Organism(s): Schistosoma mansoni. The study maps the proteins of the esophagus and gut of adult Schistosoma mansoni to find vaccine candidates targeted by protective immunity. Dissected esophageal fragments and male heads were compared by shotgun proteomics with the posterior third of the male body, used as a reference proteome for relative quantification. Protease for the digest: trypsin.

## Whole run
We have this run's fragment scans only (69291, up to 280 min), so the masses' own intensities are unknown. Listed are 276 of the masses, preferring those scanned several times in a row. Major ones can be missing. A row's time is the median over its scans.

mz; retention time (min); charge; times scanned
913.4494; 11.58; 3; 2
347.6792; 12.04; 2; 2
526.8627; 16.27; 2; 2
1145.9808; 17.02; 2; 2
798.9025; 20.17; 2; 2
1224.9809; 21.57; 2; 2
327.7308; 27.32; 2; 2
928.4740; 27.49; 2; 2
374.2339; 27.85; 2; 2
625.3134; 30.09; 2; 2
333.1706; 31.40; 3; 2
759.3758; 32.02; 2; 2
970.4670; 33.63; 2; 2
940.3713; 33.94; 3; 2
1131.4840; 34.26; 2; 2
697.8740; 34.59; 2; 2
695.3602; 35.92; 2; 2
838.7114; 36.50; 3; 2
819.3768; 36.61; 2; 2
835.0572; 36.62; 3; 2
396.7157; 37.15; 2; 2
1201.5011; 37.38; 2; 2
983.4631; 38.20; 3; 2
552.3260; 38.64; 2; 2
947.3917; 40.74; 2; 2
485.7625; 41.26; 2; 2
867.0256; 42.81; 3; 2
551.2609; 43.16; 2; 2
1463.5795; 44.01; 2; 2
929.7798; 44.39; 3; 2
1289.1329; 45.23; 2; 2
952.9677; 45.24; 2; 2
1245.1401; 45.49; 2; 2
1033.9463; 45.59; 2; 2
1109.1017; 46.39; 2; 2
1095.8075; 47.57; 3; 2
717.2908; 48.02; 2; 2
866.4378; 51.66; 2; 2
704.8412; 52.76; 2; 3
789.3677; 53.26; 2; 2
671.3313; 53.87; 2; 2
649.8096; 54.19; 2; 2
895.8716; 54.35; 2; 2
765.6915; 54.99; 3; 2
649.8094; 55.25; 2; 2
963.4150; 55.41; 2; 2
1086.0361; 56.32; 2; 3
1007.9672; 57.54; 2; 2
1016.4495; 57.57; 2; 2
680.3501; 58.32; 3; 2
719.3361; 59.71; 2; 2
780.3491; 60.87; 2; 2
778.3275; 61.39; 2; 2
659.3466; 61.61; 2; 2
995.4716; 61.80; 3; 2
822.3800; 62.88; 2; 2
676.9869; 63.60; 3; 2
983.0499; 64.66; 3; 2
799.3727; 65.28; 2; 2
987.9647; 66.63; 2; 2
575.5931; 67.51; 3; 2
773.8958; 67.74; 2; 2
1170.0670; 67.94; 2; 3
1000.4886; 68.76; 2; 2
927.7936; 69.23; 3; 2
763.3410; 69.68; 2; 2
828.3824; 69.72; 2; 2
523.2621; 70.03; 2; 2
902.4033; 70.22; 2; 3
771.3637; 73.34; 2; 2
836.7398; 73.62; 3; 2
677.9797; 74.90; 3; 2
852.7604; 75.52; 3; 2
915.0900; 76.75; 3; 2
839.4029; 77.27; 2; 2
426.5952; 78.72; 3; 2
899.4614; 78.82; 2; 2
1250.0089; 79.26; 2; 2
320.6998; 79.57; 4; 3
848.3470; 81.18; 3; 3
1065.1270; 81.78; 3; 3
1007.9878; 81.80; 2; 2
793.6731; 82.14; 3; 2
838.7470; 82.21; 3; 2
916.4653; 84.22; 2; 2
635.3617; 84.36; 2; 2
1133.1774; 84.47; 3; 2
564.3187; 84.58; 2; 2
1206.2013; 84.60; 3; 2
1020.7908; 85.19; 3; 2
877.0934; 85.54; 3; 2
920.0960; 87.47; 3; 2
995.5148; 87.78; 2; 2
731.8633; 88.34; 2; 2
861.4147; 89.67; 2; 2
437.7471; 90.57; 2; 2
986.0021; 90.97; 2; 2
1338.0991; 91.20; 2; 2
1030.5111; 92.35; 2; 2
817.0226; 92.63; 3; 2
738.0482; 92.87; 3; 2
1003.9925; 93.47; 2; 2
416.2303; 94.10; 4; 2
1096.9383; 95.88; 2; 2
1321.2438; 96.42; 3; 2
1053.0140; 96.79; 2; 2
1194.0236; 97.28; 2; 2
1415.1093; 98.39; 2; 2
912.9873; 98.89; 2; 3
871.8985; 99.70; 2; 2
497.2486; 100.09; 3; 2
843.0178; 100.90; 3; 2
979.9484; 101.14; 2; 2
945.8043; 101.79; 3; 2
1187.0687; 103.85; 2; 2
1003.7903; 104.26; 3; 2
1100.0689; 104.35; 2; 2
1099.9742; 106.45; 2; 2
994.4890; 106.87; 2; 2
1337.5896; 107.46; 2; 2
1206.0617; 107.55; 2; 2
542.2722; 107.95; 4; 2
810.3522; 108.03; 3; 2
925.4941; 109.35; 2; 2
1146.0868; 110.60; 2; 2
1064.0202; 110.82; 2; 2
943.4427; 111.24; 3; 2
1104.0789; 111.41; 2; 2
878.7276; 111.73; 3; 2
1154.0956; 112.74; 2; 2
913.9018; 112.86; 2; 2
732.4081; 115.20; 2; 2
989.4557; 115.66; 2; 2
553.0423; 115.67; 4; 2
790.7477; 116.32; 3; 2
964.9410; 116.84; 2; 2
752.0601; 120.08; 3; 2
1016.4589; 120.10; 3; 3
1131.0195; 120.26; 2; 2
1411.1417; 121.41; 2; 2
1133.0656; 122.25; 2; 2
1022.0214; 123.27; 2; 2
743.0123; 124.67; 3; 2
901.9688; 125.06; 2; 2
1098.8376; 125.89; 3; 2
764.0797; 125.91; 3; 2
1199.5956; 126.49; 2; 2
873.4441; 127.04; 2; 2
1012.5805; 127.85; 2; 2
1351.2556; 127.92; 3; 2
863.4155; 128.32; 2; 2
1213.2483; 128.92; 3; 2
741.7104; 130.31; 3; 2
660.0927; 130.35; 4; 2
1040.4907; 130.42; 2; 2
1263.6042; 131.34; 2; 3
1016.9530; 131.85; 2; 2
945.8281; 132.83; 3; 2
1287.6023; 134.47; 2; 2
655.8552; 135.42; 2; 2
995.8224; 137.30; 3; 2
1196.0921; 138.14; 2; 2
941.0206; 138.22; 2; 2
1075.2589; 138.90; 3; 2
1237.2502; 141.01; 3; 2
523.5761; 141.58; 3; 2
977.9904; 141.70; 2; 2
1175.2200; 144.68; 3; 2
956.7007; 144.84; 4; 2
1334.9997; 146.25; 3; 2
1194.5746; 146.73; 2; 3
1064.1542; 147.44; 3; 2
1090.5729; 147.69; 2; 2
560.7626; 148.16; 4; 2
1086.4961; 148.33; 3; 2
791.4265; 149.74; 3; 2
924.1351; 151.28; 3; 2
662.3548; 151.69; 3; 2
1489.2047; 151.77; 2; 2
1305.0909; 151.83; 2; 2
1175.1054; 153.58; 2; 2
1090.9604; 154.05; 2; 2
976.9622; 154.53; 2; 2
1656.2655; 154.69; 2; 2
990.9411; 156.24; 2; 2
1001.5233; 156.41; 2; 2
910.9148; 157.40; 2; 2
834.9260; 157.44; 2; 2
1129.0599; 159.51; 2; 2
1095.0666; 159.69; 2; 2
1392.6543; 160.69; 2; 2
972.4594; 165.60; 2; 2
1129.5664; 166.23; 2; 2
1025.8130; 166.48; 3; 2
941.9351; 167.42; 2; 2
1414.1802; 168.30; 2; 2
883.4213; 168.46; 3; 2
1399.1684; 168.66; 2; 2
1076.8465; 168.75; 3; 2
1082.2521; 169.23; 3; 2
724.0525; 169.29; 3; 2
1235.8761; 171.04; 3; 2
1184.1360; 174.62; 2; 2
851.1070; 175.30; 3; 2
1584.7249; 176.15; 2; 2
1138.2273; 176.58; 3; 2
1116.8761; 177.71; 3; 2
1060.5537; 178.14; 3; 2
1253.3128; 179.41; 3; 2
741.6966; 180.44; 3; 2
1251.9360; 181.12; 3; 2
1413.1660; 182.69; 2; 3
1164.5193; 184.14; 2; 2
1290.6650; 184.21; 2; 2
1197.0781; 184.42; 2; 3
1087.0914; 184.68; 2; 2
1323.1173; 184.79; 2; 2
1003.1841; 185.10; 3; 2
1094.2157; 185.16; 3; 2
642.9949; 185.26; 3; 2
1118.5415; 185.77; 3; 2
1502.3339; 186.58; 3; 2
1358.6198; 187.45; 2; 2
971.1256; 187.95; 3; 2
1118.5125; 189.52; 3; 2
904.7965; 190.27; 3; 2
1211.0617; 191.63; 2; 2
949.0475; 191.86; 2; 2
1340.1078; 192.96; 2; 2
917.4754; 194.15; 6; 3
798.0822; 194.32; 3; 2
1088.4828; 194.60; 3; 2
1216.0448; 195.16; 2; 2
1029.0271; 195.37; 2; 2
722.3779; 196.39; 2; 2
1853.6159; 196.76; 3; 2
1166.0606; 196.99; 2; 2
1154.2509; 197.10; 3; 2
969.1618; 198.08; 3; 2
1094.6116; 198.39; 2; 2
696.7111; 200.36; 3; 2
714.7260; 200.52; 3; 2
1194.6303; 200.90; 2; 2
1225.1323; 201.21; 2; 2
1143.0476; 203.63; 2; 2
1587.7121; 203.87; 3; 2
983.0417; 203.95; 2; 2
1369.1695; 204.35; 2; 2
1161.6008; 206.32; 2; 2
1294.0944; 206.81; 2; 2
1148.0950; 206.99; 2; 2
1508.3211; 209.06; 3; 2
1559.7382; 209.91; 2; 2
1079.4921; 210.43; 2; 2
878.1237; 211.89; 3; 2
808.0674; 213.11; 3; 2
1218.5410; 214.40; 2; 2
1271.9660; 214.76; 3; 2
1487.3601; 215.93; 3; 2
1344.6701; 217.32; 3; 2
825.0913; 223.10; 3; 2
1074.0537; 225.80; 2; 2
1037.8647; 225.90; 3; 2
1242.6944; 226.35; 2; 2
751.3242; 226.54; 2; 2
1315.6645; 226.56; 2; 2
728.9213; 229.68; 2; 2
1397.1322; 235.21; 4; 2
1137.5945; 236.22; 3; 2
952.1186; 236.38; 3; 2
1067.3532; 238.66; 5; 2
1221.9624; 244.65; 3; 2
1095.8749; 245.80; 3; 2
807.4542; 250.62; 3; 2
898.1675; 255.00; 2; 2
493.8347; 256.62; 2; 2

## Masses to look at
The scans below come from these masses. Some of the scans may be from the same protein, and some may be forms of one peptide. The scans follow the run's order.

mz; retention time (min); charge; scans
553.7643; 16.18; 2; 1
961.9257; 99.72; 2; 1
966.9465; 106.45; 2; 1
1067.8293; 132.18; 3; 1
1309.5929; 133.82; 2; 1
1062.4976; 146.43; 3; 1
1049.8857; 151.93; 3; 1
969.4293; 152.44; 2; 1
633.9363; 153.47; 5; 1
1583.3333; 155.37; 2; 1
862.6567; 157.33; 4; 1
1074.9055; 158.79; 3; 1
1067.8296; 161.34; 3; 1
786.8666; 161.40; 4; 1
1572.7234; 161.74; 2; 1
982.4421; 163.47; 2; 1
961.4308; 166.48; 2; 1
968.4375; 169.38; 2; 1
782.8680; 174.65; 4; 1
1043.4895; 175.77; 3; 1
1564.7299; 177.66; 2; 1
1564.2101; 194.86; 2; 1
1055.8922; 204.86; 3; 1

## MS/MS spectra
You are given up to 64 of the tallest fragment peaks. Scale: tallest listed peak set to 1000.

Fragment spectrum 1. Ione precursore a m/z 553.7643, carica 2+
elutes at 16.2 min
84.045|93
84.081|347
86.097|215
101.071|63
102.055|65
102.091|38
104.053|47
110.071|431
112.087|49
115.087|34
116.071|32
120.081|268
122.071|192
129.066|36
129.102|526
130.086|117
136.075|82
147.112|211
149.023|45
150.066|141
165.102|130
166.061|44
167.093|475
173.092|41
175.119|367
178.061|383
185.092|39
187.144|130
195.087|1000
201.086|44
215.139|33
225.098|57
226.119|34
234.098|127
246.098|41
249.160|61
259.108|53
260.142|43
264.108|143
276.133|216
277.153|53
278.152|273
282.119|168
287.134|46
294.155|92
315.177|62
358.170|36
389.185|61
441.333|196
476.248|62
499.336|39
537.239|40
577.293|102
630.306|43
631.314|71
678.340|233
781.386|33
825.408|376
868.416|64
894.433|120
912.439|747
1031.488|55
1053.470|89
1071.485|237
Candidate: GHSFTTTAER - 99%
Annotation: {"195.087": "b2", "912.439": "y8", "167.093": "a2", "110.071": "imm(H)", "825.408": "y7", "175.119": "y1", "120.081": "imm(F)", "678.340": "y6", "282.119": "b3", "264.108": "b3-H2O", "894.433": "y8-H2O", "577.293": "y5", "84.045": "imm(E-H2O)", "102.055": "imm(E)", "476.248": "y4", "225.098": "internal-HS", "1031.488": "y9-H2O", "112.087": "imm(R-NH3)", "287.134": "y2-NH3", "201.086": "internal-AE", "173.092": "internal-TA", "358.170": "y3-NH3"}

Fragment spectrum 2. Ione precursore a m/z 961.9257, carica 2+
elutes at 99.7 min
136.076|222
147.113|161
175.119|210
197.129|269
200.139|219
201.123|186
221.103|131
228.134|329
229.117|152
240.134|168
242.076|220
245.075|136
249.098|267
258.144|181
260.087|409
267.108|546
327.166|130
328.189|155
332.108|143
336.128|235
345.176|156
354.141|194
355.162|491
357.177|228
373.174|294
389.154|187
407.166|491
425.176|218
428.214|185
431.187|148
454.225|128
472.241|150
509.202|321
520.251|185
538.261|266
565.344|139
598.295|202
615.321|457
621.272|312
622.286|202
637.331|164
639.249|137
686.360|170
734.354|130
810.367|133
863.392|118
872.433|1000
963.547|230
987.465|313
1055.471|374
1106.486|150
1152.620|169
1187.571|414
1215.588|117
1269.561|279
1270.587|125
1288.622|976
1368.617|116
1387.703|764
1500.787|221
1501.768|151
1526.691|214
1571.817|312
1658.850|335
Candidate: no reliable match

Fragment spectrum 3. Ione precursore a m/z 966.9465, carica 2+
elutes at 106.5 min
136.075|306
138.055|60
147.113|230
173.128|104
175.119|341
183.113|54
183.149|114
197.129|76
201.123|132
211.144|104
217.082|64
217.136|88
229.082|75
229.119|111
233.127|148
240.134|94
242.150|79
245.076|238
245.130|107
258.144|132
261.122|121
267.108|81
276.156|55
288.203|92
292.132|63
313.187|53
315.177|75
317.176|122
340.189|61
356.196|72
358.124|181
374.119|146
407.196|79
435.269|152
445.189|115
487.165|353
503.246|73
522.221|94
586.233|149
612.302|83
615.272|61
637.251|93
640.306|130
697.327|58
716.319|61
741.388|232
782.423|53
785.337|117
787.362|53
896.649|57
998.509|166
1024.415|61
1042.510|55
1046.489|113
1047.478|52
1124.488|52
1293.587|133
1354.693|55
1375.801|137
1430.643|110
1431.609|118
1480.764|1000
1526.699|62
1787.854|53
Candidate: YPIEHGIVSNWDDMEK - 99%
Annotation: {"136.075": "imm(Y)", "147.113": "y1", "233.127": "a2", "1293.587": "y11", "258.144": "y2-H2O", "640.306": "b5", "261.122": "b2", "1430.643": "y12", "522.221": "y4", "637.251": "y5", "407.196": "y3", "503.246": "b4", "356.196": "b3-H2O", "1526.699": "b13", "1024.415": "y8", "340.189": "internal-PIE", "697.327": "b6", "276.156": "y2"}

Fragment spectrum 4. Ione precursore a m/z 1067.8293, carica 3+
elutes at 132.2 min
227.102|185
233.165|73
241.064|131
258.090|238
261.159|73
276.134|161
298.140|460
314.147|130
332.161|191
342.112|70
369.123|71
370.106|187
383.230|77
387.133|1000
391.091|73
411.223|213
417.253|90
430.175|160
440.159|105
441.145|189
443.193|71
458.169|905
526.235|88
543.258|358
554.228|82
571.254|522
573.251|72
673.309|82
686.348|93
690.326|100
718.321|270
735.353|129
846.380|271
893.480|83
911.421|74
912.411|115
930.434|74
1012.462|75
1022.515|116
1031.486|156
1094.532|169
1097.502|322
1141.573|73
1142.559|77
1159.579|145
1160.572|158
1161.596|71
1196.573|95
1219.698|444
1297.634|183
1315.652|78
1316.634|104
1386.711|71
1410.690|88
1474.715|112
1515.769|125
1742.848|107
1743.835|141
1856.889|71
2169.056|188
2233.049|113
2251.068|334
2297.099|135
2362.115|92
Candidate: C[+57.0215]PEALFQPSFLGMESAGVH[+57.0215]ETTFNSIM[+15.9949]K - 20%; or C[+57.0215]PEALFQPSFLGM[+15.9949]ESAGVH[+57.0215]ETTFNSIMK - 5%; or C[+57.0215]PEALFQPSFLGM[+15.9949]ESAGVHETTFNSIM[+57.0215]K - 5%; or another sequence or form - 70%
The doubt is over which residue is modified.
Annotation (first sequence): {"387.133": "b3", "458.169": "b4", "571.254": "b5", "298.140": "internal-PEA", "543.258": "a5", "846.380": "b7", "718.321": "b6", "258.090": "b2", "411.223": "internal-PEAL", "332.161": "internal-PSF", "430.175": "a4", "314.147": "internal-PSF-H2O", "1022.515": "y9-CH4SO", "440.159": "b4-H2O", "690.326": "a6", "686.348": "internal-PEALFQ", "1012.462": "b9-H2O", "369.123": "b3-H2O"}

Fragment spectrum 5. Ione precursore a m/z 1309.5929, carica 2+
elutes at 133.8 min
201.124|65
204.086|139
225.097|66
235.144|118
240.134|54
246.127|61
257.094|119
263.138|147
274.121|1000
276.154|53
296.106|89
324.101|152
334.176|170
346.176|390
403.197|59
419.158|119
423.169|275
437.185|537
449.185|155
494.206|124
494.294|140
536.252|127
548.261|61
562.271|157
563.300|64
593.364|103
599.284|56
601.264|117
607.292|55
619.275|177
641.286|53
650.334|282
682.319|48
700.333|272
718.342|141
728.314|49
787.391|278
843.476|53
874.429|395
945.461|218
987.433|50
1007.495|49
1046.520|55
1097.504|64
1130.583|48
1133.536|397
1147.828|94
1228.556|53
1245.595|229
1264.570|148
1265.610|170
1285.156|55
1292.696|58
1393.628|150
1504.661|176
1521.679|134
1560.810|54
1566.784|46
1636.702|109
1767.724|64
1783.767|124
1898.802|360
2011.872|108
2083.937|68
Candidate: LC[+57.0215]YVALDFDQEMSTASHSSSLEK - 99%
Annotation: {"274.121": "b2", "437.185": "b3", "1133.536": "y11", "874.429": "y8", "1898.802": "y17", "650.334": "y6", "787.391": "y7", "423.169": "internal-C[+57.0215]YV", "945.461": "y9", "1504.661": "y14-NH3", "334.176": "internal-YVA", "324.101": "internal-C[+57.0215]Y", "1393.628": "y13", "1264.570": "y12", "263.138": "internal-YV", "1521.679": "y14", "536.252": "b4", "1783.767": "y16", "494.206": "internal-C[+57.0215]YVA", "235.144": "internal-YV-CO", "1636.702": "y15", "2011.872": "y18", "296.106": "internal-C[+57.0215]Y-CO", "225.097": "internal-SH", "201.124": "internal-SL", "563.300": "y5", "1097.504": "b9", "246.127": "a2", "1046.520": "y10", "607.292": "b5", "276.154": "y2"}

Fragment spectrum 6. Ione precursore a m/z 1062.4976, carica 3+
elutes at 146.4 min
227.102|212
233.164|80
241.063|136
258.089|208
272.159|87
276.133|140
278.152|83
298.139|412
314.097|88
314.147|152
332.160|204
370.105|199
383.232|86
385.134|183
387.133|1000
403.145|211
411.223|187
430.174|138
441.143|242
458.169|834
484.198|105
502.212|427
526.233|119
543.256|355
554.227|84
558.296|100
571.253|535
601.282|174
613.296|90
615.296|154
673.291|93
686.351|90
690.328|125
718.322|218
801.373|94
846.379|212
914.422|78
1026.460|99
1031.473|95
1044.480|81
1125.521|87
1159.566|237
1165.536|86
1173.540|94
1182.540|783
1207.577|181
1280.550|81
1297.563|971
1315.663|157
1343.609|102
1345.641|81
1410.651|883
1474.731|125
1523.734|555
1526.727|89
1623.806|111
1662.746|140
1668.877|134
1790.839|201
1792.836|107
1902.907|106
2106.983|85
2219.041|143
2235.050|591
Candidate: C[+57.0215]PEALFQPSFLGM[+57.0215]ESAGVHETTFNSIMK - 25%; or C[+57.0215]PEALFQPSFLGME[+57.0215]SAGVHETTFNSIMK - 10%; or another sequence or form - 65%
The doubt is over which residue is modified.
Annotation (first sequence): {"387.133": "b3", "458.169": "b4", "571.253": "b5", "298.139": "internal-PEA", "543.256": "a5", "718.322": "b6", "846.379": "b7", "258.089": "b2", "332.160": "internal-PSF", "411.223": "internal-PEAL", "1207.577": "y10", "314.147": "internal-PSF-H2O", "430.174": "a4", "690.328": "a6", "686.351": "internal-PEALFQ", "278.152": "y2", "1345.641": "y12-H2O"}

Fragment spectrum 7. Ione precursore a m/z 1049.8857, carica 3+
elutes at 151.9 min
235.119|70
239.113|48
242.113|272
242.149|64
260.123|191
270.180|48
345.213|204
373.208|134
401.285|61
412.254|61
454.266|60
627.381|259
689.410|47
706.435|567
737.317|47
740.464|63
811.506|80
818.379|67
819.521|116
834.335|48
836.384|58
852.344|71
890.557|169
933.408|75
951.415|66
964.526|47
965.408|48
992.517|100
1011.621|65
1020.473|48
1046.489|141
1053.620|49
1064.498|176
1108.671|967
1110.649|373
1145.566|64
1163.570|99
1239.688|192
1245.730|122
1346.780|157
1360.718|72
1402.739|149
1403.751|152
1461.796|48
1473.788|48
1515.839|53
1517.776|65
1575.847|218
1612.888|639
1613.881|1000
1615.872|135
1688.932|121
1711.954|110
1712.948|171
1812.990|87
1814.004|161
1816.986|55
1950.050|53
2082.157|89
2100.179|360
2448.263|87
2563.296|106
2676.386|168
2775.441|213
Candidate: TTGIVLDS[-18.0106]GDGVTHTVPIYEGYALPHAILR - 60%; or TTGIVLDSGD[-18.0106]GVTHTVPIYEGYALPHAILR - 10%; or TTGIVLDSGDGVT[-18.0106]HTVPIYEGYALPHAILR - 5%; or TTGIVLD[-18.0106]SGDGVTHTVPIYEGYALPHAILR - 5%; or another sequence or form - 20%
The doubt is over which residue is modified.
Annotation (first sequence): {"1613.881": "y14 iso1", "1612.888": "y14", "706.435": "y6", "1110.649": "y10", "242.113": "b3-H2O", "2775.441": "y26", "345.213": "y6-NH3++", "1239.688": "y11", "260.123": "b3", "1712.948": "y15 iso1", "890.557": "y8", "2676.386": "y25", "1814.004": "y16 iso1", "1403.751": "y12 iso1", "1402.739": "y12", "373.208": "b4", "819.521": "y7", "1711.954": "y15", "2563.296": "y24", "1812.990": "y16", "2448.263": "y23", "235.119": "internal-PH", "1517.776": "b16-H2O", "401.285": "y3", "454.266": "b5-H2O", "1950.050": "y17", "1515.839": "y13", "1053.620": "y9", "270.180": "internal-GIV", "239.113": "internal-TH", "689.410": "y6-NH3"}

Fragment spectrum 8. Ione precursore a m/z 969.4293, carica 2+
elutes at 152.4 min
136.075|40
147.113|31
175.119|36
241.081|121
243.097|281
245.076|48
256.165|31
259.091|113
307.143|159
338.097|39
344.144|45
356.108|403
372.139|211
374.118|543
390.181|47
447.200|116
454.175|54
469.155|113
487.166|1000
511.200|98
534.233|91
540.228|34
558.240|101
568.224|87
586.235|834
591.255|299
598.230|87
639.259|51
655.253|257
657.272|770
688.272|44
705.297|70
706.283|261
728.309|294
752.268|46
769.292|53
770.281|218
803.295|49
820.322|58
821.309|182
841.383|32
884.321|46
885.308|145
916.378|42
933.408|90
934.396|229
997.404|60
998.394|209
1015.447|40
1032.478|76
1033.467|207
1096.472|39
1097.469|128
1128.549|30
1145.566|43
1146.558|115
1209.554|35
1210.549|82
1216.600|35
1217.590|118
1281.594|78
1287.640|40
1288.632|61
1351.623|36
Candidate: ADEEVQALVVDNGSGM[+15.9949]C[+57.0215]K - 90%
Annotation: {"591.255": "y6-CH4SO", "655.253": "y6", "307.143": "y2", "447.200": "y4-CH4SO", "511.200": "y4", "534.233": "y5-CH4SO", "598.230": "y5", "705.297": "y7-CH4SO", "820.322": "y8-CH4SO", "454.175": "y3", "769.292": "y7", "390.181": "y3-CH4SO", "752.268": "y7-NH3", "884.321": "y8", "147.113": "y1"}

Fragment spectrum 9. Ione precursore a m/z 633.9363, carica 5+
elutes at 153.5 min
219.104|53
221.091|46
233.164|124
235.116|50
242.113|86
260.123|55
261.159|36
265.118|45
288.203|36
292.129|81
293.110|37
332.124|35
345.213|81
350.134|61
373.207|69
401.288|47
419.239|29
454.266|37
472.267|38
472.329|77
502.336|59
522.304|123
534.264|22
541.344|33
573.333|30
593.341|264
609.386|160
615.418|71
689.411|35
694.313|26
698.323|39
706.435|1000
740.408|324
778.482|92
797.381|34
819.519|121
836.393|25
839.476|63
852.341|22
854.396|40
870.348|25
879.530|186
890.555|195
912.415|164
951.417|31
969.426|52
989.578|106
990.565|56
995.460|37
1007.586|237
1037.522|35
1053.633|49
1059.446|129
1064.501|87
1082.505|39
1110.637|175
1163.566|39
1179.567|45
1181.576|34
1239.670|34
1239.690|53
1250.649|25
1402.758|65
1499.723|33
Candidate: TTGIVLDSGDGVTHTVPIYEGYALPHAILR - 90%
Annotation: {"706.435": "y6", "890.555": "y8", "1110.637": "y10", "609.386": "y5", "819.519": "y7", "242.113": "b3-H2O", "292.129": "internal-GYA", "345.213": "y6-NH3++", "472.329": "y4", "373.207": "b4", "1402.758": "y12", "350.134": "internal-YEG", "260.123": "b3", "1239.690": "y11", "1053.633": "y9", "401.288": "y3", "221.091": "internal-GY", "472.267": "b5", "454.266": "b5-H2O", "288.203": "y2", "689.411": "y6-NH3", "332.124": "internal-YEG-H2O", "419.239": "internal-ALPH"}
Further peaks fit a co-eluting peptide: FAVEHNVDM[+15.9949]VFASFIR, charge 3, m/z 633.31; its peaks: y4 522.304, y5 593.341, b6 698.323, y6 740.408, y7 839.476, b8 912.415

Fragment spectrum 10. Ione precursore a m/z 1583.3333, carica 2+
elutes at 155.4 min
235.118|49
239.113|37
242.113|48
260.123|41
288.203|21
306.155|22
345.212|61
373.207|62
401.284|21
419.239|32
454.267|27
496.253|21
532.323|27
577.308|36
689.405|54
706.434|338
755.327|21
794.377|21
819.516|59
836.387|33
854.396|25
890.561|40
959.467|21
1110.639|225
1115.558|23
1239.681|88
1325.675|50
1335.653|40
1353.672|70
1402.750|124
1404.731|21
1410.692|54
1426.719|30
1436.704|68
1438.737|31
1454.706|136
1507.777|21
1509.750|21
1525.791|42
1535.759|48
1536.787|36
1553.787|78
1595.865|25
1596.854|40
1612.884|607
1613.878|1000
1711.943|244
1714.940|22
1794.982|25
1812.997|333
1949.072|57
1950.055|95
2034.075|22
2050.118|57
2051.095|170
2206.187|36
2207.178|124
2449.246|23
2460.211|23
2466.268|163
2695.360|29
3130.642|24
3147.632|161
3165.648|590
The same neutral mass as scan 9, at another charge, but 2 min later. Shared peaks include that scan's y2, y3, y6, y7, y8, y10, y11 and y12.
Candidate: TTGIVLDSGDGVTHTVPIYEGYALPHAILR - 99%
Annotation: {"1613.878": "y14 iso1", "1612.884": "y14", "3165.648": "precursor", "706.434": "y6", "1812.997": "y16", "1711.943": "y15", "1110.639": "y10", "2051.095": "y18", "2466.268": "y23", "1454.706": "b15", "1402.750": "y12", "2207.178": "y20", "1950.055": "y17", "1239.681": "y11", "1553.787": "b16", "1353.672": "b14", "1436.704": "b15-H2O", "373.207": "b4", "345.212": "a4", "819.516": "y7", "689.405": "y6-NH3", "1325.675": "a14", "235.118": "internal-PH", "1535.759": "b16-H2O", "242.113": "b3-H2O", "1525.791": "a16", "260.123": "b3", "1335.653": "b14-H2O", "890.561": "y8", "239.113": "internal-TH", "419.239": "internal-ALPH", "1426.719": "a15", "454.267": "b5-H2O", "532.323": "internal-PHAIL", "1794.982": "y16-H2O", "1595.865": "y14-NH3", "2449.246": "y23-NH3", "2460.211": "b24", "1115.558": "b12", "2034.075": "y18-NH3", "306.155": "internal-PHA", "401.284": "y3", "959.467": "b10", "288.203": "y2"}

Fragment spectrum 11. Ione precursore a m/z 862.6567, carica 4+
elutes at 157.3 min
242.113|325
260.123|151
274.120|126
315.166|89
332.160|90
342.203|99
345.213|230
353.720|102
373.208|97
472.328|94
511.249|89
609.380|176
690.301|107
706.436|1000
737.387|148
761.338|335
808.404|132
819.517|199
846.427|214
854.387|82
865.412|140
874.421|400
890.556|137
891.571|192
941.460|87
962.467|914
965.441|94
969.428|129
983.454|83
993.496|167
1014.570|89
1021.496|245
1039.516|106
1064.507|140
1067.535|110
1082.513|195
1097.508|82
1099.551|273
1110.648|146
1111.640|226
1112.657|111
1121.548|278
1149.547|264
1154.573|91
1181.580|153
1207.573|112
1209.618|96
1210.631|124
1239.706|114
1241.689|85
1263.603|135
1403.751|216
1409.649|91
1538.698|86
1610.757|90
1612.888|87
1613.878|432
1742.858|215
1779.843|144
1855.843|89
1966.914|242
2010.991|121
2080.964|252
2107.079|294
Candidate: FRC[+57.0215]PEALFQPSFLGM[+15.9949]ESAGVHETTFNSIMK - 60%; or another sequence or form - 40%
Annotation: {"874.421": "b7", "761.338": "b6", "1121.548": "a9", "1149.547": "b9", "1021.496": "b8", "846.427": "a7", "993.496": "a8", "1779.843": "b15-H2O", "1207.573": "y10", "690.301": "b5", "511.249": "b8++"}

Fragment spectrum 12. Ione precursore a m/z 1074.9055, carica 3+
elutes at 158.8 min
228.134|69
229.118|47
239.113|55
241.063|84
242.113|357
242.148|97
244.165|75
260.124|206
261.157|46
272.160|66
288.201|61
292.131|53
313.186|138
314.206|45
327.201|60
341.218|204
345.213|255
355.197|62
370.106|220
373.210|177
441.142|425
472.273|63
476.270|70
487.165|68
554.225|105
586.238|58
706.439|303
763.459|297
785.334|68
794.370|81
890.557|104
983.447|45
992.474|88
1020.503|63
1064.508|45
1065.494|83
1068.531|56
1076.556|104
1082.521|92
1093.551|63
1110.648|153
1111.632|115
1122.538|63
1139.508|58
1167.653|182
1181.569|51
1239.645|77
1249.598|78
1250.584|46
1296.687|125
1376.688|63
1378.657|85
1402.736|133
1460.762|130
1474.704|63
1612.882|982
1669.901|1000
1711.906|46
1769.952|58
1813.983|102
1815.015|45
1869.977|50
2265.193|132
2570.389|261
Candidate: TTGIVLDSGDGVTH[+57.0215]TVPIYEGYALPHAILR - 15%; or TTGIVLDSGDGVTHTVPIYEGYALPH[+57.0215]AILR - 5%; or TTGIVLDSGDGVTHTVPIYE[+57.0215]GYALPHAILR - 5%; or another sequence or form - 75%
The doubt is over which residue is modified.
Annotation (first sequence): {"1612.882": "y14", "242.113": "b3-H2O", "706.439": "y6", "345.213": "y6-NH3++", "260.124": "b3", "373.210": "b4", "1110.648": "y10", "1402.736": "y12", "890.557": "y8", "272.160": "internal-TGI", "472.273": "b5", "355.197": "b4-H2O", "288.201": "y2", "292.131": "internal-GYA"}

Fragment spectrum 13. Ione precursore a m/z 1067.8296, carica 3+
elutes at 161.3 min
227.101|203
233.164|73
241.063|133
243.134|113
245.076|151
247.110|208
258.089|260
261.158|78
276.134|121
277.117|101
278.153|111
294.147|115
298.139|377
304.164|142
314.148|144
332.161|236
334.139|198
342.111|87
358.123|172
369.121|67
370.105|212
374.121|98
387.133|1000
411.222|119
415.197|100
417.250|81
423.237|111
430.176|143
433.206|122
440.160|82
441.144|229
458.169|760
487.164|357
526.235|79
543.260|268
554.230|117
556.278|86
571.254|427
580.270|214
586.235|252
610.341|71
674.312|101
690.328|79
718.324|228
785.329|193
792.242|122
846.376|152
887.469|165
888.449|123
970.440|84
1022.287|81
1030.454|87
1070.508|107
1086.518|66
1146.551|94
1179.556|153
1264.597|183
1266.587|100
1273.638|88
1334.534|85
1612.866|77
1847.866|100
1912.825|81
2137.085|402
Candidate: C[+57.0215]PEALFQPSFLGM[+15.9949]ESAGVH[+57.0215]ETTFNSIMK - 35%; or another sequence or form - 65%
Annotation: {"387.133": "b3", "458.169": "b4", "571.254": "b5", "298.139": "internal-PEA", "543.260": "a5", "258.089": "b2", "332.161": "internal-PSF", "718.324": "b6", "1264.597": "y10", "846.376": "b7", "314.148": "internal-PSF-H2O", "430.176": "a4", "411.222": "internal-PEAL", "278.153": "y2", "1070.508": "y9", "1847.866": "y17-CH4SO", "1030.454": "b9", "440.160": "b4-H2O", "690.328": "a6", "369.121": "b3-H2O", "1086.518": "y19++"}

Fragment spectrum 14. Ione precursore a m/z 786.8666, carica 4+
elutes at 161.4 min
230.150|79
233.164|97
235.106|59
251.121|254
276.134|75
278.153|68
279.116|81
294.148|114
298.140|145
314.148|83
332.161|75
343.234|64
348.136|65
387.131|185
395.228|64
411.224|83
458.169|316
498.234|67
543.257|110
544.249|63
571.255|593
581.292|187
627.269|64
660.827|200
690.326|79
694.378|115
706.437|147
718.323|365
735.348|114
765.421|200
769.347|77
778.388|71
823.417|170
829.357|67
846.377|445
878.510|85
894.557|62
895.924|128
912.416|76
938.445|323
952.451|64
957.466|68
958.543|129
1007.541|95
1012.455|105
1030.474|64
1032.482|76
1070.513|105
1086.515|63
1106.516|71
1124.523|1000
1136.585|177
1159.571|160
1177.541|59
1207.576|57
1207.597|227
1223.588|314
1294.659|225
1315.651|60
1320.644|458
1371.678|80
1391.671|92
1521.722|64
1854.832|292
Candidate: C[+57.0215]PEALFQPSFLGMESAGVHETTFNSIM[+15.9949]K - 85%; or another sequence or form - 15%
Annotation: {"571.255": "b5", "846.377": "b7", "718.323": "b6", "458.169": "b4", "1223.588": "y10", "1854.832": "y17", "387.131": "b3", "1159.571": "y10-CH4SO", "298.140": "internal-PEA", "294.148": "y2", "543.257": "a5", "1012.455": "b9-H2O", "314.148": "internal-PSF-H2O", "411.224": "internal-PEAL", "690.326": "y12++", "230.150": "y2-CH4SO", "332.161": "internal-PSF", "957.466": "y8", "829.357": "b7-NH3", "343.234": "y3-CH4SO", "1030.474": "b9", "1086.515": "y9", "1177.541": "b10"}

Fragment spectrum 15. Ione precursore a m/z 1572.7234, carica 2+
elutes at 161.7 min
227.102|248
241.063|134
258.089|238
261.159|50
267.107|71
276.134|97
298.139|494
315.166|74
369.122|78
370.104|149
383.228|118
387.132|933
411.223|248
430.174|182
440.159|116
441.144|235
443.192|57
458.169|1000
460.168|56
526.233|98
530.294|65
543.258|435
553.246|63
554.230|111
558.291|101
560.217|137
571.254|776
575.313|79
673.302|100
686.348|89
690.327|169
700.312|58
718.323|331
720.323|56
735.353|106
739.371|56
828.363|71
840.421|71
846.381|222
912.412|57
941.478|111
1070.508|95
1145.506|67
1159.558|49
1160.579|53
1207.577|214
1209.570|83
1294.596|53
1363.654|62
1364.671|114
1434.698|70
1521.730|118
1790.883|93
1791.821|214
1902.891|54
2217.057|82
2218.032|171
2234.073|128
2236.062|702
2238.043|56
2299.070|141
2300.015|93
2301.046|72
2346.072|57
The same neutral mass as scan 14, at another charge and at about the same time. A modification may sit on another residue here, which would move the fragments between the two sites. The peaks in common include scan 14's b3, b4, b5, b6 and b7.
Candidate: C[+57.0215]PEALFQPSFLGM[+15.9949]ESAGVHETTFNSIMK - 99%
Annotation: {"458.169": "b4", "387.132": "b3", "571.254": "b5", "298.139": "internal-PEA", "543.258": "a5", "718.323": "b6", "411.223": "internal-PEAL", "227.102": "internal-PE", "258.089": "b2", "846.381": "b7", "1207.577": "y10", "430.174": "a4", "690.327": "a6", "2299.070": "y21", "1521.730": "y14", "440.159": "b4-H2O", "941.478": "y8", "558.291": "internal-PEALF", "276.134": "internal-FQ", "1070.508": "y9", "686.348": "internal-PEALFQ", "369.122": "b3-H2O", "315.166": "internal-NSI", "828.363": "b7-H2O", "267.107": "internal-HE", "840.421": "y7", "1434.698": "y13", "553.246": "b5-H2O", "1363.654": "y12", "700.312": "b6-H2O", "739.371": "y6", "261.159": "internal-LF"}

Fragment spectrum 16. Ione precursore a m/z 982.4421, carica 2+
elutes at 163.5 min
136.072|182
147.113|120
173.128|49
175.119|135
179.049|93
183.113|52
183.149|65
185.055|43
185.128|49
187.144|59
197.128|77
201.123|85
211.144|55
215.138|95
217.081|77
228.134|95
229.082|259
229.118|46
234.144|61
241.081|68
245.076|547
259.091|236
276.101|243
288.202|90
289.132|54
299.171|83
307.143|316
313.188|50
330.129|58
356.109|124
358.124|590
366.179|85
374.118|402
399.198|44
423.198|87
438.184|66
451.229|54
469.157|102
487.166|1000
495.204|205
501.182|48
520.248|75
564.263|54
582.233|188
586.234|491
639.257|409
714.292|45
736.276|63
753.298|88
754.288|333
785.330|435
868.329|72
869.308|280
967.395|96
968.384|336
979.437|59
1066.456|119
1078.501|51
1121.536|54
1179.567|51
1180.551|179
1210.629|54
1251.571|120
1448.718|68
Candidate: [+42.0106]-ADEEVQALVVDNGSGMC[+57.0215]K - 99%
Annotation: {"487.166": "b4", "358.124": "b3", "245.076": "internal-DE", "586.234": "b5", "785.330": "b7", "639.257": "y6", "374.118": "internal-DEE", "307.143": "y2", "229.082": "b2", "276.101": "internal-SGM", "259.091": "internal-EE", "495.204": "y4", "582.233": "y5", "356.109": "internal-DEE-H2O", "147.113": "y1", "1066.456": "y10", "469.157": "b4-H2O", "967.395": "y9", "228.134": "internal-VQ", "753.298": "y7", "201.123": "internal-EV-CO", "299.171": "internal-VQA", "217.081": "internal-DE-CO", "868.329": "y8", "241.081": "internal-EE-H2O", "438.184": "y3", "736.276": "y7-NH3", "330.129": "a3", "289.132": "y2-H2O", "313.188": "internal-QAL", "185.128": "internal-AL", "229.118": "internal-EV", "714.292": "b6"}

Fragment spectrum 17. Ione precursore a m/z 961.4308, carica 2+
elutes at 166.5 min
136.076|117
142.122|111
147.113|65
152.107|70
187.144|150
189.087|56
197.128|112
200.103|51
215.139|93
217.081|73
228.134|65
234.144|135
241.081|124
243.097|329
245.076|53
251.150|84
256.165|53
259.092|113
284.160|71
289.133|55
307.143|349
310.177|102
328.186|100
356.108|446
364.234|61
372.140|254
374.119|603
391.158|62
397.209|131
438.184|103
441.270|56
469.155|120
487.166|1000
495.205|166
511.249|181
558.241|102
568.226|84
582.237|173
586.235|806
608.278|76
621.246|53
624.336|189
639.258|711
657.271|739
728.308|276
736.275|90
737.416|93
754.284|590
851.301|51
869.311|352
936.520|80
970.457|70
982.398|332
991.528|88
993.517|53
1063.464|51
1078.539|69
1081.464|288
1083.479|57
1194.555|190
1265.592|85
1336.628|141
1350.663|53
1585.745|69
Compared with scan 8, the neutral mass is about 16.00 Da lighter. The peaks in common include scan 8's y1 and y2. Shifted by that mass: scan 8's y3 to 438.184, y4 to 495.205, y5 to 582.237, y6 to 639.258.
Candidate: ADEEVQALVVDNGSGMC[+57.0215]K - 90%
Annotation: {"639.258": "y6", "307.143": "y2", "582.237": "y5", "495.205": "y4", "438.184": "y3", "736.275": "y7-NH3", "1265.592": "b12-H2O", "147.113": "y1", "289.133": "y2-H2O", "621.246": "y6-H2O", "851.301": "y8-NH3"}
Further peaks fit a co-eluting peptide: LTSENFELLHINQDYEAQILNYSK, charge 3, m/z 961.48; its peaks: b2 215.139, y2 234.144, y3 397.209, y4 511.249, y5 624.336, y6 737.416, y8 936.520, y13 1585.745

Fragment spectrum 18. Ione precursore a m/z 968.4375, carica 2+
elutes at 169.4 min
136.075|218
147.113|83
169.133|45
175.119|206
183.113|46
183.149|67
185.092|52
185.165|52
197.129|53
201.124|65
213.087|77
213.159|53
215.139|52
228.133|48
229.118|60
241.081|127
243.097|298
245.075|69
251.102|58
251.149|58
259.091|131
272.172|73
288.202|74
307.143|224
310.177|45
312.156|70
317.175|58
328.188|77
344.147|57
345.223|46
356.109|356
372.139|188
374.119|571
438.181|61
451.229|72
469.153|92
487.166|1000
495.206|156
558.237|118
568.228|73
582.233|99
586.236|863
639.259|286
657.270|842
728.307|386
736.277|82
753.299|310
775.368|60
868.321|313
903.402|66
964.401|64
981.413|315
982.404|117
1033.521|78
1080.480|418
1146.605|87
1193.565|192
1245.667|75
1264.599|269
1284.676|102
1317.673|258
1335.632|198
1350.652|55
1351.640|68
Candidate: no peptide assigned

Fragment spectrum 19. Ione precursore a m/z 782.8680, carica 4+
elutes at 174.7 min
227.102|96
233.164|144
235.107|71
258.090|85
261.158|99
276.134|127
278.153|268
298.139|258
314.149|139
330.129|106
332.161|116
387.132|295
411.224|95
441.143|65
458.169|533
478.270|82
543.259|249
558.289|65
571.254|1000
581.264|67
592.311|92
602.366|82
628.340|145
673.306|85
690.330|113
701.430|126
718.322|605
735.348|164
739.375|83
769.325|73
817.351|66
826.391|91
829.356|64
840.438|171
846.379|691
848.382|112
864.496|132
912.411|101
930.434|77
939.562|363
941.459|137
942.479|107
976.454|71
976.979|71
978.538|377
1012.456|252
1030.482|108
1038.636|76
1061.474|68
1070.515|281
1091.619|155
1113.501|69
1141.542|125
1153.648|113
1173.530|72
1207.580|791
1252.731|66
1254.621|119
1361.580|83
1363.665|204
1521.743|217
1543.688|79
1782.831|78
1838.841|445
Against scan 15, the neutral mass is about 15.99 Da lighter. Recurring here: scan 15's b5, b6, b7, y6, y9, y10, y12 and y14.
Candidate: C[+57.0215]PEALFQPSFLGMESAGVHETTFNSIMK - 99%
Annotation: {"571.254": "b5", "1207.580": "y10", "846.379": "b7", "718.322": "b6", "458.169": "b4", "1838.841": "y17", "387.132": "b3", "1070.515": "y9", "278.153": "y2", "298.139": "internal-PEA", "1012.456": "b9-H2O", "543.259": "a5", "1521.743": "y14", "1363.665": "y12", "233.164": "internal-LF-CO", "314.149": "internal-PSF-H2O", "276.134": "internal-FQ", "332.161": "internal-PSF", "690.330": "a6", "261.158": "internal-LF", "227.102": "internal-PE", "411.224": "internal-PEAL", "592.311": "y5", "258.090": "b2", "739.375": "y6", "478.270": "y4", "976.454": "y18++", "235.107": "internal-SF", "558.289": "internal-PEALF", "829.356": "b7-NH3"}

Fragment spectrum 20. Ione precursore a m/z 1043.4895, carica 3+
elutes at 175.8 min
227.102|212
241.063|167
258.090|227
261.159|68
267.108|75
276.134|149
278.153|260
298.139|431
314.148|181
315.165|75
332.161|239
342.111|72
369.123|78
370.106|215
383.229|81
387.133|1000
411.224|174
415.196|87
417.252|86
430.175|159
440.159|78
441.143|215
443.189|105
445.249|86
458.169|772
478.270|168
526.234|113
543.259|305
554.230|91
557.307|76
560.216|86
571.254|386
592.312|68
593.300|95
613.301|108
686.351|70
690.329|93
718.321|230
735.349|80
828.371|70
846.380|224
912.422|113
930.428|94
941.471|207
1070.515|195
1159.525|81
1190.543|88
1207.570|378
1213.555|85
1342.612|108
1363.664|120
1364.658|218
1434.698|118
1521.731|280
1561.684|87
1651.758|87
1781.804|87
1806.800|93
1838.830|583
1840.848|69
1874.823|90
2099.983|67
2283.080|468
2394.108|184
The same neutral mass as scan 19, in a different charge state. The peaks in common include scan 19's y2, y4, y5, y9, y10, y12, y14 and y17.
Candidate: C[+57.0215]PEALFQPSFLGMESAGVHETTFNSIMK - 99%
Annotation: {"387.133": "b3", "458.169": "b4", "1838.830": "y17", "2283.080": "y21", "298.139": "internal-PEA", "571.254": "b5", "1207.570": "y10", "543.259": "a5", "1521.731": "y14", "278.153": "y2", "332.161": "internal-PSF", "718.321": "b6", "258.090": "b2", "846.380": "b7", "227.102": "internal-PE", "941.471": "y8", "1070.515": "y9", "2394.108": "y22-NH3", "314.148": "internal-PSF-H2O", "411.224": "internal-PEAL", "478.270": "y4", "430.175": "a4", "276.134": "internal-FQ", "1363.664": "y12", "1434.698": "y13", "690.329": "a6", "1190.543": "y10-NH3", "1781.804": "y16", "1159.525": "b10-H2O", "369.123": "b3-H2O", "440.159": "b4-H2O", "267.108": "internal-HE", "315.165": "internal-NSI", "828.371": "b7-H2O", "686.351": "internal-PEALFQ", "592.312": "y5", "261.159": "internal-LF"}

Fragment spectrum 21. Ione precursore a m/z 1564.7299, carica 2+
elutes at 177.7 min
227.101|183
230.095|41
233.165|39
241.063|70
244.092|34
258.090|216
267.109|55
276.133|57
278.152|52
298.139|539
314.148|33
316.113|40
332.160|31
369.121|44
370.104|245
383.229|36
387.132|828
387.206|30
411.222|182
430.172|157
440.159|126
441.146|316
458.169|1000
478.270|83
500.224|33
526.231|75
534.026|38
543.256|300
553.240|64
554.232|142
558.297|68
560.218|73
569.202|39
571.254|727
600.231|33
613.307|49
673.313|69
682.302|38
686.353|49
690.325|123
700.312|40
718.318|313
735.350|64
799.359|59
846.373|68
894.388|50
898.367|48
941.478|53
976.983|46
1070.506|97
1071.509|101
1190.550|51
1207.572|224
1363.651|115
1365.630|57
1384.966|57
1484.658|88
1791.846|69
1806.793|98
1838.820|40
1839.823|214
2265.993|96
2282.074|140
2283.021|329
The same neutral mass as scan 20, at another charge, but 2 min later. Shared peaks include that scan's b7, y2, y4, y8, y9, y10, y12 and y17.
Candidate: C[+57.0215]PEALFQPSFLGMESAGVHETTFNSIMK - 90%
Annotation: {"458.169": "b4", "387.132": "b3", "571.254": "b5", "298.139": "internal-PEA", "718.318": "b6", "543.256": "a5", "1207.572": "y10", "258.090": "b2", "227.101": "internal-PE", "411.222": "internal-PEAL", "430.172": "a4", "440.159": "b4-H2O", "690.325": "a6", "1363.651": "y12", "1071.509": "y9 iso1", "1070.506": "y9", "478.270": "y4", "846.373": "b7", "553.240": "b5-H2O", "276.133": "internal-FQ", "267.109": "internal-HE", "941.478": "y8", "278.152": "y2", "1190.550": "y10-NH3", "369.121": "b3-H2O", "230.095": "a2", "700.312": "b6-H2O", "1838.820": "y17", "314.148": "internal-PSF-H2O", "332.160": "internal-PSF"}

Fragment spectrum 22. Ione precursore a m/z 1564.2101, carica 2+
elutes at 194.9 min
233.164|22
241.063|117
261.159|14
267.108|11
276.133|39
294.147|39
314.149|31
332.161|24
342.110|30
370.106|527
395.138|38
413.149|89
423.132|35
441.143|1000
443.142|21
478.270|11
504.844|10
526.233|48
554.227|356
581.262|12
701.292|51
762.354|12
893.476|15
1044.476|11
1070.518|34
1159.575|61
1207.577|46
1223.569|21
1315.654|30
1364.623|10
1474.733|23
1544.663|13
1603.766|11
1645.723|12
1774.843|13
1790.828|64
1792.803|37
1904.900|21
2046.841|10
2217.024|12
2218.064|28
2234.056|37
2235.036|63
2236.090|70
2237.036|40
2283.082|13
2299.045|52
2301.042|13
Candidate: C[+39.9949]PEALFQPSFLGM[+15.9949]ESAGVHETTFNSIMK - 35%; or another sequence or form - 65%
Annotation: {"441.143": "b4", "370.106": "b3", "554.227": "b5", "241.063": "b2", "413.149": "a4", "1790.828": "y17-CH4SO", "2299.045": "y21", "701.292": "b6", "526.233": "a5", "1207.577": "y10", "276.133": "internal-FQ", "423.132": "b4-H2O", "1070.518": "y9", "314.149": "internal-PSF-H2O", "342.110": "a3", "332.161": "internal-PSF", "233.164": "internal-LF-CO", "261.159": "internal-LF", "267.108": "internal-HE", "478.270": "y4"}

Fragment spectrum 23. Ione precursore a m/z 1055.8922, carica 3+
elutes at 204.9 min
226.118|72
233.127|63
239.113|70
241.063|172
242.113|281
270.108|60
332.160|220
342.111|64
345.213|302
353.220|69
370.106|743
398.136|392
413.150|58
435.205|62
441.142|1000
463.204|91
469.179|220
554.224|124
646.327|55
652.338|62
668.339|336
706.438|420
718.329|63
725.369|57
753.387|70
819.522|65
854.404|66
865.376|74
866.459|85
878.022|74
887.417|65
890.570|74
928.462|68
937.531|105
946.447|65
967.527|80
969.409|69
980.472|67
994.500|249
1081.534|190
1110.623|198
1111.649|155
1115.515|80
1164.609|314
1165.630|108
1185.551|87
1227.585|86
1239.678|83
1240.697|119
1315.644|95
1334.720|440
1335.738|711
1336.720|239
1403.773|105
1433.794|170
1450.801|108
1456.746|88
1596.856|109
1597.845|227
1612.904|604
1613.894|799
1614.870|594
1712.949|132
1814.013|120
The same neutral mass as scan 10, at another charge, but 49 min later. Recurring here: that scan's y6, y7, y8, y10, y11 and y14.
Candidate: TTGIVLDSGDGVTHTVPIYEGYALPHAILR - 60%; or another sequence or form - 40%
Annotation: {"1613.894": "y14 iso1", "1612.904": "y14", "706.438": "y6", "668.339": "b14-H2O++", "345.213": "y6-NH3++", "242.113": "b3-H2O", "1110.623": "y10", "1239.678": "y11", "890.570": "y8", "819.522": "y7"}

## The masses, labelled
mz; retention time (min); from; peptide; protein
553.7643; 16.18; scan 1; GHSFTTTAER; a variant or close relative of Actin-2 (P53471)
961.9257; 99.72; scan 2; not assigned; -
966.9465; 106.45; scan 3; YPIEHGIVSNWDDMEK; a variant or close relative of Actin-2 (P53471)
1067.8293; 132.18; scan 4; C[+57.0215]PEALFQPSFLGMESAGVH[+57.0215]ETTFNSIM[+15.9949]K (only a guess); Actin-2 (P53471), if the peptide is right
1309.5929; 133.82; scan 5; LC[+57.0215]YVALDFDQEMSTASHSSSLEK; a variant or close relative of Actin-2 (P53471)
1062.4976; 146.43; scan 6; C[+57.0215]PEALFQPSFLGM[+57.0215]ESAGVHETTFNSIMK (only a guess); Actin-2 (P53471), if the peptide is right
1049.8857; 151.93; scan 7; TTGIVLDS[-18.0106]GDGVTHTVPIYEGYALPHAILR (site uncertain); Actin-2 (P53471)
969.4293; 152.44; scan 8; ADEEVQALVVDNGSGM[+15.9949]C[+57.0215]K; Actin-2 (P53471)
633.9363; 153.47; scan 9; TTGIVLDSGDGVTHTVPIYEGYALPHAILR; Actin-2 (P53471)
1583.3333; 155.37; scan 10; TTGIVLDSGDGVTHTVPIYEGYALPHAILR; Actin-2 (P53471)
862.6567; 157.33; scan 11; FRC[+57.0215]PEALFQPSFLGM[+15.9949]ESAGVHETTFNSIMK (uncertain); Actin-2 (P53471), if the peptide is right
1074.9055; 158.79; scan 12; TTGIVLDSGDGVTH[+57.0215]TVPIYEGYALPHAILR (only a guess); Actin-2 (P53471), if the peptide is right
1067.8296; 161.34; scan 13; C[+57.0215]PEALFQPSFLGM[+15.9949]ESAGVH[+57.0215]ETTFNSIMK (only a guess); Actin-2 (P53471), if the peptide is right
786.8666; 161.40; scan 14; C[+57.0215]PEALFQPSFLGMESAGVHETTFNSIM[+15.9949]K; Actin-2 (P53471)
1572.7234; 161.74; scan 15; C[+57.0215]PEALFQPSFLGM[+15.9949]ESAGVHETTFNSIMK; Actin-2 (P53471)
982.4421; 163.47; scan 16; [+42.0106]-ADEEVQALVVDNGSGMC[+57.0215]K; Actin-2 (P53471)
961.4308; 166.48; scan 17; ADEEVQALVVDNGSGMC[+57.0215]K; Actin-2 (P53471)
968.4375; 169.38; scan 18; not assigned; -
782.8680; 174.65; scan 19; C[+57.0215]PEALFQPSFLGMESAGVHETTFNSIMK; Actin-2 (P53471)
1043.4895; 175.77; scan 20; C[+57.0215]PEALFQPSFLGMESAGVHETTFNSIMK; Actin-2 (P53471)
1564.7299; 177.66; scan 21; C[+57.0215]PEALFQPSFLGMESAGVHETTFNSIMK; Actin-2 (P53471)
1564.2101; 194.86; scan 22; C[+39.9949]PEALFQPSFLGM[+15.9949]ESAGVHETTFNSIMK (only a guess); Actin-2 (P53471), if the peptide is right
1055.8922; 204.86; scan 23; TTGIVLDSGDGVTHTVPIYEGYALPHAILR (uncertain); Actin-2 (P53471), if the peptide is right

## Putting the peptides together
- Scans 1, 3, 5, 7, 8, 9, 10, 14, 15, 16, 17, 19, 20 and 21: 6 peptides of Actin-2 (P53471) or of its close relatives. Scans 4, 6, 11, 12, 13, 22 and 23 may belong here too.